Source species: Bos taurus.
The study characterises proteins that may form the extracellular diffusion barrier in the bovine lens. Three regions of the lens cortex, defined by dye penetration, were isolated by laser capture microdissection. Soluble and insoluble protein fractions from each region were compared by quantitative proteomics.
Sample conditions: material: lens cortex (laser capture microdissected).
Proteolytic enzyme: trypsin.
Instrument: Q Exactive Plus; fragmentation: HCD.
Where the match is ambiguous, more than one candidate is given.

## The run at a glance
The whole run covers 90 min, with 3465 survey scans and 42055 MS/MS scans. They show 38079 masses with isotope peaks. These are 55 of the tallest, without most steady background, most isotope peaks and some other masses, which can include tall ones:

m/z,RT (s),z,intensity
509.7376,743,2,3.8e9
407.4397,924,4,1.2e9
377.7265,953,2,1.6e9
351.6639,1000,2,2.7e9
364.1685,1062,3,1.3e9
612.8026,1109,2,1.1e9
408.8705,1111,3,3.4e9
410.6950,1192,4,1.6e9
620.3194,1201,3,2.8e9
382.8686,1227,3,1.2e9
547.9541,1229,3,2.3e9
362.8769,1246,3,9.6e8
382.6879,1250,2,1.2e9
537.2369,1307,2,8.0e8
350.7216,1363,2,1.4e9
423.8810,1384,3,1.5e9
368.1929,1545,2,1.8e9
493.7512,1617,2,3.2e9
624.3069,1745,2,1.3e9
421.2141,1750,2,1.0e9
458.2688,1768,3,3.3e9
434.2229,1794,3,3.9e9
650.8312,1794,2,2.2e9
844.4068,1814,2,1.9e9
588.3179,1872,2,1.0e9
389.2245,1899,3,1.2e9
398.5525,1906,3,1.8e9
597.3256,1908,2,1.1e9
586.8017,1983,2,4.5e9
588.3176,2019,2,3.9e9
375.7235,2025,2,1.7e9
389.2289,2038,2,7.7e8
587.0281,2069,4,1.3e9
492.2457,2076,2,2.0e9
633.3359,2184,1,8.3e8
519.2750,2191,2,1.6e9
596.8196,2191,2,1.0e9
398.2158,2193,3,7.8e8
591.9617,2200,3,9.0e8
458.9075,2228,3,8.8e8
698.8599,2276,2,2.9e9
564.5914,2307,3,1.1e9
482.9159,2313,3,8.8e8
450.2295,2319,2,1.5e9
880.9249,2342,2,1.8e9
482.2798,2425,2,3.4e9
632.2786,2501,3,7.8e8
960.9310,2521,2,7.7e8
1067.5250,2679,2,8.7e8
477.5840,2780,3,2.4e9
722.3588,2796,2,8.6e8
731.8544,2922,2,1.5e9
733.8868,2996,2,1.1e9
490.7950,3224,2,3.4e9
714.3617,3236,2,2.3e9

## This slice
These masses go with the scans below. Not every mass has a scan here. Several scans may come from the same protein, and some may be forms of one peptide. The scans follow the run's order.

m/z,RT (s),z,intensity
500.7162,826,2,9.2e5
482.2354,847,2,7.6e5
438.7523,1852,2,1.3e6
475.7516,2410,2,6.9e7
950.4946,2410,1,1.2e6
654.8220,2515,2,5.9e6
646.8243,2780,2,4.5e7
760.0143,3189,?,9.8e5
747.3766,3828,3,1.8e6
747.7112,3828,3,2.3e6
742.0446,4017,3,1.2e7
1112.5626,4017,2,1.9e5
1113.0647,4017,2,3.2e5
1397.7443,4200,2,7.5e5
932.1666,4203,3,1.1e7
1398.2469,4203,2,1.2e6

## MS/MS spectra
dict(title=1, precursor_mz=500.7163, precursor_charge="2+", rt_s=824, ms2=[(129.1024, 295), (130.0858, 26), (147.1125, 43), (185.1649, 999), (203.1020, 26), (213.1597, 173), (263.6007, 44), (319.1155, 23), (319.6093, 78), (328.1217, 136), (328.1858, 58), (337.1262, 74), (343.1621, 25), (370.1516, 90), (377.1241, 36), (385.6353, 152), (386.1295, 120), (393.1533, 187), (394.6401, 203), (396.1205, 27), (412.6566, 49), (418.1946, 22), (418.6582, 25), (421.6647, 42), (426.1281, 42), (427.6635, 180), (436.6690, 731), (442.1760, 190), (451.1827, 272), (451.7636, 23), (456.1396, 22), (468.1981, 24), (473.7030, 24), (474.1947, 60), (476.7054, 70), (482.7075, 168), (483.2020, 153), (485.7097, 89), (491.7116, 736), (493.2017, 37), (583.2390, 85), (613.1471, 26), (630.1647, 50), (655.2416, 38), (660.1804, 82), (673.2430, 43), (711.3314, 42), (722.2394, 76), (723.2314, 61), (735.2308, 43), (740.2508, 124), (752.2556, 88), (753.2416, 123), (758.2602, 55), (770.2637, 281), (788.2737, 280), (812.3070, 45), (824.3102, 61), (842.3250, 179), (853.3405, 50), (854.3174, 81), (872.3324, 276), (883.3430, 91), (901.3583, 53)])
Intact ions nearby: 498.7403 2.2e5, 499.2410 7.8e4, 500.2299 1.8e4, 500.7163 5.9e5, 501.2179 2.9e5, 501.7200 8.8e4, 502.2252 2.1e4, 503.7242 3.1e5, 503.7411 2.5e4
Putative peptide: VIDEANSSK plus a calcium ion in place of two protons (+37.947 Da), site not determined
Conf.: 90%
Alternative assignments: none close
Protein: Phakinin (BFSP2, Q28177)
Peak assignments:
  129.1024 y1-18
  130.0858 y1-17
  147.1125 y1
  185.1649 a2
  213.1597 b2
  328.1217 y6-18(2+)
  328.1858 b3
  337.1262 y6(2+)
  385.6353 y7-18(2+)
  386.1295 y7-17(2+)
  394.6401 y7(2+)
  418.1946 y4-17
  442.1760 y8-18(2+)
  451.1827 y8(2+)
  491.7116 parent-18(2+)
  655.2416 y6-18
  673.2430 y6
  770.2637 y7-18
  788.2737 y7
  854.3174 b8
  883.3430 y8-18
  901.3583 y8

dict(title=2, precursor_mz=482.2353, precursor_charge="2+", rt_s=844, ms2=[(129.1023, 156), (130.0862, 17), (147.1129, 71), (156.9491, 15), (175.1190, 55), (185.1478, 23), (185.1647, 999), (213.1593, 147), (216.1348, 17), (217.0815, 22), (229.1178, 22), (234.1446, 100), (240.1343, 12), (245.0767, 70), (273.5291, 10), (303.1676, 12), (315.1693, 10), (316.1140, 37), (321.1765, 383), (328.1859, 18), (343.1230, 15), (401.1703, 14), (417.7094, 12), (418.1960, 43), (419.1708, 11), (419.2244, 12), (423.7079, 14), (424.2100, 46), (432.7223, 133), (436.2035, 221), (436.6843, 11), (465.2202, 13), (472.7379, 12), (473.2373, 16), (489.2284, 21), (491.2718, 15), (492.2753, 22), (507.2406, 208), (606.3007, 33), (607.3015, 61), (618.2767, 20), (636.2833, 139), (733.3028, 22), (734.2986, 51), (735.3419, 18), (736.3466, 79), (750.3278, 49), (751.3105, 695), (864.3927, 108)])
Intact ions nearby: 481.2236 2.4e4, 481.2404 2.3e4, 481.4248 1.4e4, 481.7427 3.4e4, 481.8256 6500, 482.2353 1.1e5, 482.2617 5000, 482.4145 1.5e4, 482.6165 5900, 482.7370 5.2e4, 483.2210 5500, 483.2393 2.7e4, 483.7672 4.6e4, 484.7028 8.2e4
Compared with scan 1, this peptide measures about 36.96 Da lighter. Recurring here: scan 1's b2, b3 and y1. Shifted by that mass: that scan's y6 to 636.2833, y7 to 751.3105, y8 to 864.3927.
Putative peptide: VIDEAN(deam)SSK
Conf.: 99%
Alternative assignments: none close
Protein: Phakinin (BFSP2, Q28177)
Peak assignments:
  129.1023 y1-18
  130.0862 y1-17
  147.1129 y1
  185.1647 a2
  213.1593 b2
  216.1348 y2-18
  217.0815 DE-28 internal
  229.1178 ID internal
  234.1446 y2
  245.0767 DE internal
  303.1676 y3-18
  316.1140 DEA internal
  321.1765 y3
  328.1859 b3
  418.1960 y4-18
  436.2035 y4
  489.2284 y5-18
  507.2406 y5
  618.2767 y6-18
  636.2833 y6
  733.3028 y7-18
  751.3105 y7
  864.3927 y8

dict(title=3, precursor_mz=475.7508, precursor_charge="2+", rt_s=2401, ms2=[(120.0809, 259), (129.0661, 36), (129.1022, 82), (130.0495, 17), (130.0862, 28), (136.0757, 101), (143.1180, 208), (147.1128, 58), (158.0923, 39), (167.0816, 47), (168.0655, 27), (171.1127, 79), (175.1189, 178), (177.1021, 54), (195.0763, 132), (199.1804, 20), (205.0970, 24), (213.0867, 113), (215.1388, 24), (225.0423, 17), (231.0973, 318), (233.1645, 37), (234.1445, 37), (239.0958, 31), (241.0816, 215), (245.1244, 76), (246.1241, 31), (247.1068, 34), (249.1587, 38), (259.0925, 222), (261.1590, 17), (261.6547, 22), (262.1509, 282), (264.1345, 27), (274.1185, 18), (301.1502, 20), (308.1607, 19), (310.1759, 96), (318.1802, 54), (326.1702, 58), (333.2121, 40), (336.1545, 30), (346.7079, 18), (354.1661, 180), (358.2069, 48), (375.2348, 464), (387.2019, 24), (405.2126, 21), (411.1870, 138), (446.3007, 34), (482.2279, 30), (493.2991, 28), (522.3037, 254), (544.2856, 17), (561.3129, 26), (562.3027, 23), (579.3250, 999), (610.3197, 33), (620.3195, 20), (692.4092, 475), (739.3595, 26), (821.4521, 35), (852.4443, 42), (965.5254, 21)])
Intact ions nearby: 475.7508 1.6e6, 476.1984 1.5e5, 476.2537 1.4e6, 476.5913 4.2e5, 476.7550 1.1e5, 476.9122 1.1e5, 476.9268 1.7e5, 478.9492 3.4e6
Putative peptide: EELGFLSR
Conf.: 99%
Alternative assignments: none close
Protein: Phakinin (BFSP2, Q28177)
Peak assignments:
  120.0809 immonium F
  143.1180 LG-28 internal
  158.0923 y1-17
  171.1127 LG internal
  175.1189 y1
  177.1021 GF-28 internal
  205.0970 GF internal
  231.0973 a2
  233.1645 FL-28 internal
  241.0816 b2-18
  245.1244 y2-17
  259.0925 b2
  261.1590 FL internal
  261.6547 y4(2+)
  262.1509 y2
  318.1802 LGF internal
  346.7079 y6(2+)
  354.1661 b3-18
  358.2069 y3-17
  375.2348 y3
  405.2126 GFLS internal
  411.1870 b4-18
  522.3037 y4
  561.3129 y5-18
  562.3027 y5-17
  579.3250 y5
  692.4092 y6
  821.4521 y7

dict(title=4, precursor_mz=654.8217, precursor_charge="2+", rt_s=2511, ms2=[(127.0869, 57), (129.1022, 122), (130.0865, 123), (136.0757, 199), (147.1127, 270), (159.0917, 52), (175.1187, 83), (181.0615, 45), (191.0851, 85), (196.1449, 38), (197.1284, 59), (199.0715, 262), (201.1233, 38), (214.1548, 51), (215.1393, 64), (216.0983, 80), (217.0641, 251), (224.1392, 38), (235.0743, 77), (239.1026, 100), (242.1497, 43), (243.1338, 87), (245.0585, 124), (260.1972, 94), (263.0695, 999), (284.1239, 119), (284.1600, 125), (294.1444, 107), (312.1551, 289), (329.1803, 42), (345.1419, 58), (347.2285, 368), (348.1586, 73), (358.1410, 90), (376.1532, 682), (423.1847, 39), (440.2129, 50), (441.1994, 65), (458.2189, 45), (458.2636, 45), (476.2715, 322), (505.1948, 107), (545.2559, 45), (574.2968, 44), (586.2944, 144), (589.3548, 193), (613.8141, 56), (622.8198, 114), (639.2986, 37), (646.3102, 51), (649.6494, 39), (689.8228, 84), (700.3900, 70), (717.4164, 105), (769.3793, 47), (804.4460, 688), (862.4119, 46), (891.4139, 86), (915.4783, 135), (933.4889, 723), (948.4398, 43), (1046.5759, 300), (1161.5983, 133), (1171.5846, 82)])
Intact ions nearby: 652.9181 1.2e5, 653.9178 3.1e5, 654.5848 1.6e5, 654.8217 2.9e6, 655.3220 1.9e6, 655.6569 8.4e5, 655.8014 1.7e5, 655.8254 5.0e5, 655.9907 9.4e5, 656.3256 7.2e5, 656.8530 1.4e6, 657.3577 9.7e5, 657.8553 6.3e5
Putative peptide: M(ox)DLESQIESLK
Conf.: 99%
Alternative assignments: none close
Protein: Phakinin (BFSP2, Q28177)
Peak assignments:
  129.1022 y1-18
  130.0865 y1-17
  147.1127 y1
  199.0715 b2-64
  201.1233 SL internal
  214.1548 QI-28 internal
  215.1393 LE-28 internal
  216.0983 SQ internal
  235.0743 a2
  242.1497 QI internal
  243.1338 LE internal
  245.0585 b2-18
  260.1972 y2
  263.0695 b2
  312.1551 b3-64
  329.1803 SQI internal
  345.1419 ESQ internal
  347.2285 y3
  348.1586 a3
  358.1410 b3-18
  376.1532 b3
  441.1994 b4-64
  458.2636 y4-18
  476.2715 y4
  505.1948 b4
  589.3548 y5
  622.8198 parent-64(2+)
  646.3102 parent-17(2+)
  700.3900 y6-17
  717.4164 y6
  804.4460 y7
  915.4783 y8-18
  933.4889 y8
  1046.5759 y9
  1161.5983 y10

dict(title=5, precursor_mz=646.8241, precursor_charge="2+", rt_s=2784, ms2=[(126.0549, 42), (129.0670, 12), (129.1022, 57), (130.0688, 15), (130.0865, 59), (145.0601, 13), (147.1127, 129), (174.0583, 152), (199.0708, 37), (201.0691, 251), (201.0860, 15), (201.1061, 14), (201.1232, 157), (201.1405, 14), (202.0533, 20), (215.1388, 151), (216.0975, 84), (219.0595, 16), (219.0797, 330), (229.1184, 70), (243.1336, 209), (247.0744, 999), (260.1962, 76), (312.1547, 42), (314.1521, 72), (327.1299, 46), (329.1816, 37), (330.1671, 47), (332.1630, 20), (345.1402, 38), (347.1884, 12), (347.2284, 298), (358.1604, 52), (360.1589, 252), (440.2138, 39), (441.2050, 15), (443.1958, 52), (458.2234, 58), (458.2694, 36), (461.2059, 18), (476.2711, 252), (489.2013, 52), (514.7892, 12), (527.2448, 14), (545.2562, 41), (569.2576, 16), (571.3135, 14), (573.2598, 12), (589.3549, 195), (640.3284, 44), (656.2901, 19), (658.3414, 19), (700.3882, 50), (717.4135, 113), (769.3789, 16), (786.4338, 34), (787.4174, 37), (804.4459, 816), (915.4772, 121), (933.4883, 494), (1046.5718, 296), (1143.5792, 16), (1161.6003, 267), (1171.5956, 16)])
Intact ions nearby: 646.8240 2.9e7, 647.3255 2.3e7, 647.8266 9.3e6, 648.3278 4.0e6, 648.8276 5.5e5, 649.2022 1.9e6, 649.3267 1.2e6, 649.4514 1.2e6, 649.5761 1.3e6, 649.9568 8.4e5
Against scan 4, the neutral mass is about 16.00 Da lighter. The peaks in common include scan 4's y3, y4, y5, y6, y7, y8, y9 and y10. Moved by the same mass: scan 4's b2 to 247.0744, b3 to 360.1589, b4 to 489.2013.
Putative peptide: MDLESQIESLK
Conf.: 99%
Alternative assignments: none close
Protein: Phakinin (BFSP2, Q28177)
Peak assignments:
  129.1022 y1-18
  130.0865 y1-17
  147.1127 y1
  201.1232 SL internal
  215.1388 LE-28 internal
  216.0975 SQ internal
  219.0797 a2
  229.1184 DL internal
  243.1336 LE internal
  247.0744 b2
  260.1962 y2
  312.1547 LES-18 internal
  327.1299 ESQ-18 internal
  329.1816 SQI internal
  330.1671 LES internal
  332.1630 a3
  345.1402 ESQ internal
  347.2284 y3
  358.1604 DLE internal
  360.1589 b3
  458.2234 LESQ internal
  461.2059 a4
  476.2711 y4
  489.2013 b4
  514.7892 y9-18(2+)
  589.3549 y5
  700.3882 y6-17
  717.4135 y6
  786.4338 y7-18
  787.4174 y7-17
  804.4459 y7
  915.4772 y8-18
  933.4883 y8
  1046.5718 y9
  1143.5792 y10-18
  1161.6003 y10

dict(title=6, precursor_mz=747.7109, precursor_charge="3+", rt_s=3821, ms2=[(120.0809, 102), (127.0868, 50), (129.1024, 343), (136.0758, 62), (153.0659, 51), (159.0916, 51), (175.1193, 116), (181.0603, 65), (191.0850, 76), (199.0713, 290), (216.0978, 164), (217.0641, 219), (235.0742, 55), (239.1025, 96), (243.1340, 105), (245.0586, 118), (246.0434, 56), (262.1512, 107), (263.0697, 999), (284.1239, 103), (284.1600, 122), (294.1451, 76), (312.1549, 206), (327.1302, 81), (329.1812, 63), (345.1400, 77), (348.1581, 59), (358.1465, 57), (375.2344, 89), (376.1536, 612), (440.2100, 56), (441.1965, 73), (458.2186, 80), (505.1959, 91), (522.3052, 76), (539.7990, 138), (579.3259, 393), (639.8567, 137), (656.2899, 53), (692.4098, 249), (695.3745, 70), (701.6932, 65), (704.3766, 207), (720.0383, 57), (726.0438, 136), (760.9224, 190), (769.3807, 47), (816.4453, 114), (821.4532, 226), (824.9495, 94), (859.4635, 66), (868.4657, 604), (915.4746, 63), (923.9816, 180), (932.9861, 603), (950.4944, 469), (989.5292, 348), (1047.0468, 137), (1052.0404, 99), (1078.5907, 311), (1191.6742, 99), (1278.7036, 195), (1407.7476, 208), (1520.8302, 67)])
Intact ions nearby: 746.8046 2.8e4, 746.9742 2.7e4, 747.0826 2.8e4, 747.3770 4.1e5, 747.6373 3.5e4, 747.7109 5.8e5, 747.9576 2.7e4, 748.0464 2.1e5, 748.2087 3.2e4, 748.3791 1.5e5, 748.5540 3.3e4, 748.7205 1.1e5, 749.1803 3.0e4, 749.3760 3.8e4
Putative peptide: M(ox)DLESQIESLKEELGFLSR as its M+1 isotope
Conf.: 99%
Alternative assignments: none close
Protein: Phakinin (BFSP2, Q28177)
Peak assignments:
  120.0809 immonium F
  175.1193 y1
  199.0713 b2-64
  216.0978 SQ internal
  235.0742 a2
  243.1340 LE internal
  245.0586 b2-18
  262.1512 y2
  263.0697 b2
  312.1549 b3-64
  327.1302 ESQ-18 internal
  329.1812 SQI internal
  345.1400 ESQ internal
  348.1581 a3
  358.1465 b3-18
  375.2344 y3
  376.1536 b3
  441.1965 b4-64
  505.1959 b4
  522.3052 y4
  539.7990 y9(2+)
  579.3259 y5
  639.8567 y11(2+)
  656.2899 b6-64
  692.4098 y6
  695.3745 y12-18(2+)
  704.3766 y12(2+)
  726.0438 parent-64(3+)
  760.9224 y13(2+)
  821.4532 y7
  824.9495 y14(2+)
  859.4635 y15-18(2+)
  868.4657 y15(2+)
  923.9816 y16-18(2+)
  932.9861 y16(2+)
  950.4944 y8
  989.5292 y17(2+)
  1047.0468 y18(2+)
  1078.5907 y9
  1191.6742 y10
  1278.7036 y11
  1407.7476 y12
  1520.8302 y13

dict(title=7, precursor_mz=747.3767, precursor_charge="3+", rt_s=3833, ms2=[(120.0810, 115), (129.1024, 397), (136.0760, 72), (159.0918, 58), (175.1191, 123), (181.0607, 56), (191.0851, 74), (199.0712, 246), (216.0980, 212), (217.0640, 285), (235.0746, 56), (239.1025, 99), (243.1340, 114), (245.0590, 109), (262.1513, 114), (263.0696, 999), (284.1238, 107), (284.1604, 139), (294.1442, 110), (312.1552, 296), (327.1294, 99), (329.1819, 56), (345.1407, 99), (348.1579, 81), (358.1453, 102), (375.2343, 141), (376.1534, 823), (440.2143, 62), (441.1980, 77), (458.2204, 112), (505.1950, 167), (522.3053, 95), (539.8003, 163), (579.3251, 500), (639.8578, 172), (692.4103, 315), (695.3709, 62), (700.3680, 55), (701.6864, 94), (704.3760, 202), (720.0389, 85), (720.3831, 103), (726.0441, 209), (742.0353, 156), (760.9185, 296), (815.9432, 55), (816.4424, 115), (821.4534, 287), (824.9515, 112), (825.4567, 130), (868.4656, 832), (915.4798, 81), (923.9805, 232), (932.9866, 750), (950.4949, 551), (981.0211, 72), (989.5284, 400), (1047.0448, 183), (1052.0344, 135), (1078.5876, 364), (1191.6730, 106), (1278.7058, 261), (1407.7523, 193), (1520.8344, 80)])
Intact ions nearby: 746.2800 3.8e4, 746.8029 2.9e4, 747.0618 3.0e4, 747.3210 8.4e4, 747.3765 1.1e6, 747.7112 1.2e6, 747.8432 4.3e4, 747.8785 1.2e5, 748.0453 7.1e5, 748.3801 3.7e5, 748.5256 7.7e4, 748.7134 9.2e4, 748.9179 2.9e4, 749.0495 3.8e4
Against scan 4, this peptide measures about 931.48 Da heavier. Recurring here: scan 4's b2, b3 and b4. Shifted by that mass: that scan's y1 to 1078.5876 (y9 here), y2 to 1191.6730 (y10 here), y3 to 1278.7058 (y11 here), y4 to 1407.7523 (y12 here), y5 to 1520.8344 (y13 here).
Putative peptide: M(ox)DLESQIESLKEELGFLSR
Conf.: 99%
Alternative assignments: none close
Protein: Phakinin (BFSP2, Q28177)
Peak assignments:
  120.0810 immonium F
  175.1191 y1
  199.0712 b2-64
  216.0980 SQ internal
  235.0746 a2
  243.1340 LE internal
  245.0590 b2-18
  262.1513 y2
  263.0696 b2
  312.1552 b3-64
  327.1294 ESQ-18 internal
  329.1819 SQI internal
  345.1407 ESQ internal
  348.1579 a3
  358.1453 b3-18
  375.2343 y3
  376.1534 b3
  441.1980 b4-64
  505.1950 b4
  522.3053 y4
  539.8003 y9(2+)
  579.3251 y5
  639.8578 y11(2+)
  692.4103 y6
  695.3709 y12-18(2+)
  704.3760 y12(2+)
  726.0441 parent-64(3+)
  760.9185 y13(2+)
  815.9432 y14-18(2+)
  816.4424 y14-17(2+)
  821.4534 y7
  824.9515 y14(2+)
  825.4567 y14(2+)+i
  868.4656 y15(2+)
  923.9805 y16-18(2+)
  932.9866 y16(2+)
  950.4949 y8
  981.0211 y17-17(2+)
  989.5284 y17(2+)
  1047.0448 y18(2+)
  1078.5876 y9
  1191.6730 y10
  1278.7058 y11
  1407.7523 y12
  1520.8344 y13

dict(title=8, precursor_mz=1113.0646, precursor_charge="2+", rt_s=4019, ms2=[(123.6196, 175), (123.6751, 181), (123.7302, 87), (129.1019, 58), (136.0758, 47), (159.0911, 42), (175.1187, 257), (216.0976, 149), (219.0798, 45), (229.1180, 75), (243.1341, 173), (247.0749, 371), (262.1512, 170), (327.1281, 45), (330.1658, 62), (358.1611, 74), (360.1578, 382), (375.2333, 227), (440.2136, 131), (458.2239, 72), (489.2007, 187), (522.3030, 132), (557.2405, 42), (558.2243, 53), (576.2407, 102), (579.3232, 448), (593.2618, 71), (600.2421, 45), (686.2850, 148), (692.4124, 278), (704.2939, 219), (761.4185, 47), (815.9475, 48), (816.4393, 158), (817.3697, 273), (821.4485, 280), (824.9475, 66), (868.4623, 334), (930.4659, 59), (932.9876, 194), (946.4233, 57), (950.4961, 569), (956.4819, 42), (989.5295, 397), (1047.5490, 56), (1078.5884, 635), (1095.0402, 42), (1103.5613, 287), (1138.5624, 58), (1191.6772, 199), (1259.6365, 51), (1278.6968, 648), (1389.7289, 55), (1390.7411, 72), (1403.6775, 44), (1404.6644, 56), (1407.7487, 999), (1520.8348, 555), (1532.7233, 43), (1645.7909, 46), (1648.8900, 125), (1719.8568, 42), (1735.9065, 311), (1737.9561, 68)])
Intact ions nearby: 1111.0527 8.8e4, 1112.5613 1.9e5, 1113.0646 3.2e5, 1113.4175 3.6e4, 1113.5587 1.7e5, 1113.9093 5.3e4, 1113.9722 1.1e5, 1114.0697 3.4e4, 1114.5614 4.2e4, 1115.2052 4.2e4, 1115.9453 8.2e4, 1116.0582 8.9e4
Putative peptide: MDLESQIESLKEELGFLSR as its M+1 isotope
Conf.: 99%
Alternative assignments: none close
Protein: Phakinin (BFSP2, Q28177)
Peak assignments:
  175.1187 y1
  216.0976 SQ internal
  219.0798 a2
  229.1180 DL internal
  243.1341 LE internal
  247.0749 b2
  262.1512 y2
  330.1658 LES internal
  358.1611 DLE internal
  360.1578 b3
  375.2333 y3
  458.2239 LESQ internal
  489.2007 b4
  522.3030 y4
  558.2243 b5-18
  576.2407 b5
  579.3232 y5
  686.2850 b6-18
  692.4124 y6
  704.2939 b6
  815.9475 y14-18(2+)
  816.4393 y14-17(2+)
  817.3697 b7
  821.4485 y7
  824.9475 y14(2+)
  868.4623 y15(2+)
  932.9876 y16(2+)
  946.4233 b8
  950.4961 y8
  989.5295 y17(2+)
  1078.5884 y9
  1103.5613 parent-18(2+)
  1191.6772 y10
  1278.6968 y11
  1389.7289 y12-18
  1390.7411 y12-17
  1403.6775 b12
  1407.7487 y12
  1520.8348 y13
  1532.7233 b13
  1645.7909 b14
  1648.8900 y14
  1735.9065 y15

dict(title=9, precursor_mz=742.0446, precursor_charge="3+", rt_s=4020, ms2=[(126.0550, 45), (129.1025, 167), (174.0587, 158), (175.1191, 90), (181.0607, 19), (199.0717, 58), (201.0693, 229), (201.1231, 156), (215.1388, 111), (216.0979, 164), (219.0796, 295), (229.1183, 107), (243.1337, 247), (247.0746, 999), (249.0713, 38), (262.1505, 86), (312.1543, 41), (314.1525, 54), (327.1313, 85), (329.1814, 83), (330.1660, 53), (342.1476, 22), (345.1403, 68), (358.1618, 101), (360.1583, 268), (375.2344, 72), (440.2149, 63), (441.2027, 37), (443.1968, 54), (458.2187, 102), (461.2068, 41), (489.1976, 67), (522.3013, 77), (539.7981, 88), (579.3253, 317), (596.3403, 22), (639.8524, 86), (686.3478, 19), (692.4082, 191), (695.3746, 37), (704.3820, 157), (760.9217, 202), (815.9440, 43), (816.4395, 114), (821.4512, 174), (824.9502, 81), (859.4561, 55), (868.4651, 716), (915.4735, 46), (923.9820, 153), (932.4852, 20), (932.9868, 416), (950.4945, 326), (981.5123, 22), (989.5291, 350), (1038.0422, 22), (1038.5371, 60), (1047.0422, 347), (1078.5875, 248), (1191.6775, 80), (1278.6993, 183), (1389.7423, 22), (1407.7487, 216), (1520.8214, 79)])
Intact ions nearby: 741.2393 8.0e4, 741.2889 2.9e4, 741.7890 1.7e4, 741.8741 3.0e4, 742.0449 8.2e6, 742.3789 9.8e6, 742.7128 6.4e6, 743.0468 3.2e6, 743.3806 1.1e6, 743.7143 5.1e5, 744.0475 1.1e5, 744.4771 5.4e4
Compared with scan 7, the neutral mass is about 16.00 Da lighter. Shared peaks include that scan's y12(2+), y13, y13(2+), y14(2+), y15(2+), y16(2+), y17(2+) and y18(2+). Shifted by that mass: scan 7's b2 to 247.0746, b3 to 360.1583, b4 to 489.1976.
Putative peptide: MDLESQIESLKEELGFLSR
Conf.: 99%
Alternative assignments: none close
Protein: Phakinin (BFSP2, Q28177)
Peak assignments:
  175.1191 y1
  201.1231 SL internal
  215.1388 LE-28 internal
  216.0979 SQ internal
  219.0796 a2
  229.1183 DL internal
  243.1337 LE internal
  247.0746 b2
  262.1505 y2
  312.1543 LES-18 internal
  327.1313 ESQ-18 internal
  329.1814 SQI internal
  330.1660 LES internal
  342.1476 b3-18
  345.1403 ESQ internal
  358.1618 DLE internal
  360.1583 b3
  375.2344 y3
  461.2068 a4
  489.1976 b4
  522.3013 y4
  539.7981 y9(2+)
  579.3253 y5
  596.3403 y10(2+)
  639.8524 y11(2+)
  692.4082 y6
  695.3746 y12-18(2+)
  704.3820 y12(2+)
  760.9217 y13(2+)
  815.9440 y14-18(2+)
  816.4395 y14-17(2+)
  821.4512 y7
  824.9502 y14(2+)
  859.4561 y15-18(2+)
  868.4651 y15(2+)
  923.9820 y16-18(2+)
  932.4852 y8-18
  932.9868 y16(2+)
  950.4945 y8
  989.5291 y17(2+)
  1038.0422 y18-18(2+)
  1038.5371 y18-17(2+)
  1047.0422 y18(2+)
  1078.5875 y9
  1191.6775 y10
  1278.6993 y11
  1389.7423 y12-18
  1407.7487 y12
  1520.8214 y13

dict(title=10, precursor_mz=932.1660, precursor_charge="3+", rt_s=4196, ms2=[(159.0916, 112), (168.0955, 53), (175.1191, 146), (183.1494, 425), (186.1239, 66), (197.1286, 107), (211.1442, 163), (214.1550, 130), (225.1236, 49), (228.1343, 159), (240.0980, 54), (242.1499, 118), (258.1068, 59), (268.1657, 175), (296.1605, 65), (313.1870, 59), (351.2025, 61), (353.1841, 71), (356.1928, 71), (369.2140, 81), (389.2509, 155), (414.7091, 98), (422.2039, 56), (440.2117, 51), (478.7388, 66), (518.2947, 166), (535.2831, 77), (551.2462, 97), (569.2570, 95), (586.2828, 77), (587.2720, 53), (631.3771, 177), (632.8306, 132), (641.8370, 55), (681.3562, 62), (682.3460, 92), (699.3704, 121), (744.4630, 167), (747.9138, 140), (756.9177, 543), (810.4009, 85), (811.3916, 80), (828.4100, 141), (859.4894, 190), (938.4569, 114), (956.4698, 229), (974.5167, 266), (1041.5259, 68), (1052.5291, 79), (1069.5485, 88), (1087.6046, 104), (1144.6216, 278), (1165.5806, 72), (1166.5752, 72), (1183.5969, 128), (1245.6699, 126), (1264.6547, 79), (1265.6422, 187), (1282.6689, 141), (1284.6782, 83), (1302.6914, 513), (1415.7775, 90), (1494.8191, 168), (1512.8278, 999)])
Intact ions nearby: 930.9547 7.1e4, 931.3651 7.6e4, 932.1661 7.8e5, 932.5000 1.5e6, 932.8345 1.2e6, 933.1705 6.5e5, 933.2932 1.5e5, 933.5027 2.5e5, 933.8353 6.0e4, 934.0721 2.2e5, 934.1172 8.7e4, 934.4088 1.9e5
Putative peptide: QLAGSELEQLNVPIGTGLDDILETIR
Conf.: 99%
Alternative assignments: none close
Protein: Phakinin (BFSP2, Q28177)
Peak assignments:
  175.1191 y1
  183.1494 PI-28 internal
  186.1239 y3-18(2+)
  197.1286 VP internal
  211.1442 PI internal
  214.1550 a2
  225.1236 b2-17
  228.1343 LN internal
  240.0980 EQ-18 internal
  242.1499 b2
  258.1068 EQ internal
  268.1657 PIG internal
  296.1605 b3-17
  313.1870 b3
  353.1841 b4-17
  356.1928 QLN internal
  369.2140 PIGT internal
  389.2509 y3
  440.2117 b5-17
  518.2947 y4
  569.2570 b6-17
  586.2828 b6
  631.3771 y5
  681.3562 b7-18
  682.3460 b7-17
  699.3704 b7
  744.4630 y6
  747.9138 y14-18(2+)
  756.9177 y14(2+)
  810.4009 b8-18
  811.3916 b8-17
  828.4100 b8
  859.4894 y7
  938.4569 b9-18
  956.4698 b9
  974.5167 y8
  1052.5291 b10-17
  1069.5485 b10
  1087.6046 y9
  1144.6216 y10
  1165.5806 b11-18
  1166.5752 b11-17
  1183.5969 b11
  1245.6699 y11
  1264.6547 b12-18
  1265.6422 b12-17
  1282.6689 b12
  1284.6782 y12-18
  1302.6914 y12
  1415.7775 y13
  1494.8191 y14-18
  1512.8278 y14

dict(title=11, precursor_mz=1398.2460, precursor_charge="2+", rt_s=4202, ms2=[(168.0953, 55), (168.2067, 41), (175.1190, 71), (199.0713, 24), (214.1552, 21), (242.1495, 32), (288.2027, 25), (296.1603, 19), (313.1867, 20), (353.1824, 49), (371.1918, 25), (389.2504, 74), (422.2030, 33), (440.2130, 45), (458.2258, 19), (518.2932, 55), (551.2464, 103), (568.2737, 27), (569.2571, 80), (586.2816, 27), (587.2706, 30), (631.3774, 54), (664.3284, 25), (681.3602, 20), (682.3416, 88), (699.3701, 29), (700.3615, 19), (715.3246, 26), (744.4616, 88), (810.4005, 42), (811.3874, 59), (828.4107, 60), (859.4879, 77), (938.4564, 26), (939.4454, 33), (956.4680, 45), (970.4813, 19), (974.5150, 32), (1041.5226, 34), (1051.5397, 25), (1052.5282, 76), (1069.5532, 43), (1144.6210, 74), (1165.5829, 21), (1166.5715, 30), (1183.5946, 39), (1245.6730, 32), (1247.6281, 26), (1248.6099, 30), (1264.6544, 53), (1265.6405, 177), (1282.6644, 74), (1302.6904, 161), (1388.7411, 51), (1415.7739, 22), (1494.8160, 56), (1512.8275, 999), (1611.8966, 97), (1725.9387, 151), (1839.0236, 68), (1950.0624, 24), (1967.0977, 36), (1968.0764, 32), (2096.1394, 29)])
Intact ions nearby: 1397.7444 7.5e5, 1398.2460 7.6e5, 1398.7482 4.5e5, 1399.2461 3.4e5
Putative peptide: QLAGSELEQLNVPIGTGLDDILETIR as its M+1 isotope
Conf.: 99%
Alternative assignments: none close
Protein: Phakinin (BFSP2, Q28177)
Peak assignments:
  175.1190 y1
  214.1552 a2
  242.1495 b2
  288.2027 y2
  296.1603 b3-17
  313.1867 b3
  353.1824 b4-17
  371.1918 LEQ internal
  389.2504 y3
  440.2130 b5-17
  518.2932 y4
  568.2737 b6-18
  569.2571 b6-17
  586.2816 b6
  631.3774 y5
  681.3602 b7-18
  682.3416 b7-17
  699.3701 b7
  744.4616 y6
  810.4005 b8-18
  811.3874 b8-17
  828.4107 b8
  859.4879 y7
  938.4564 b9-18
  939.4454 b9-17
  956.4680 b9
  974.5150 y8
  1051.5397 b10-18
  1052.5282 b10-17
  1069.5532 b10
  1144.6210 y10
  1165.5829 b11-18
  1166.5715 b11-17
  1183.5946 b11
  1245.6730 y11
  1264.6544 b12-18
  1265.6405 b12-17
  1282.6644 b12
  1302.6904 y12
  1388.7411 parent-18(2+)
  1415.7739 y13
  1494.8160 y14-18
  1512.8275 y14
  1611.8966 y15
  1725.9387 y16
  1839.0236 y17
  1950.0624 y18-17
  1967.0977 y18
  2096.1394 y19

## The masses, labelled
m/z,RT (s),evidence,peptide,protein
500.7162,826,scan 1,VIDEANSSK with a calcium ion in place of two protons (+37.947 Da) (unlocalised),BFSP2
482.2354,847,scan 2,VIDEAN(deam)SSK,BFSP2
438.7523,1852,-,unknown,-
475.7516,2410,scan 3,EELGFLSR,BFSP2
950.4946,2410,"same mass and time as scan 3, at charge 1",EELGFLSR,BFSP2
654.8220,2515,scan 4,M(ox)DLESQIESLK,BFSP2
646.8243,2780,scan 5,MDLESQIESLK,BFSP2
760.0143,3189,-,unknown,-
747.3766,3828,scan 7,M(ox)DLESQIESLKEELGFLSR,BFSP2
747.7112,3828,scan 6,M(ox)DLESQIESLKEELGFLSR as its M+1 isotope,BFSP2
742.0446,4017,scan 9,MDLESQIESLKEELGFLSR,BFSP2
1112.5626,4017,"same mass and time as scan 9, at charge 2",MDLESQIESLKEELGFLSR,BFSP2
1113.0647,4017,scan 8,MDLESQIESLKEELGFLSR as its M+1 isotope,BFSP2
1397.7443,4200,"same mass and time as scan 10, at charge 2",QLAGSELEQLNVPIGTGLDDILETIR,BFSP2
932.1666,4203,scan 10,QLAGSELEQLNVPIGTGLDDILETIR,BFSP2
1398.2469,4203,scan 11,QLAGSELEQLNVPIGTGLDDILETIR as its M+1 isotope,BFSP2

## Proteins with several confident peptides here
- Scans 1, 2, 3, 4, 5, 6, 7, 8, 9, 10 and 11: 5 peptides of Phakinin (BFSP2, Q28177). These scans cover residues 212-239 and 251-276 of its 415 residues.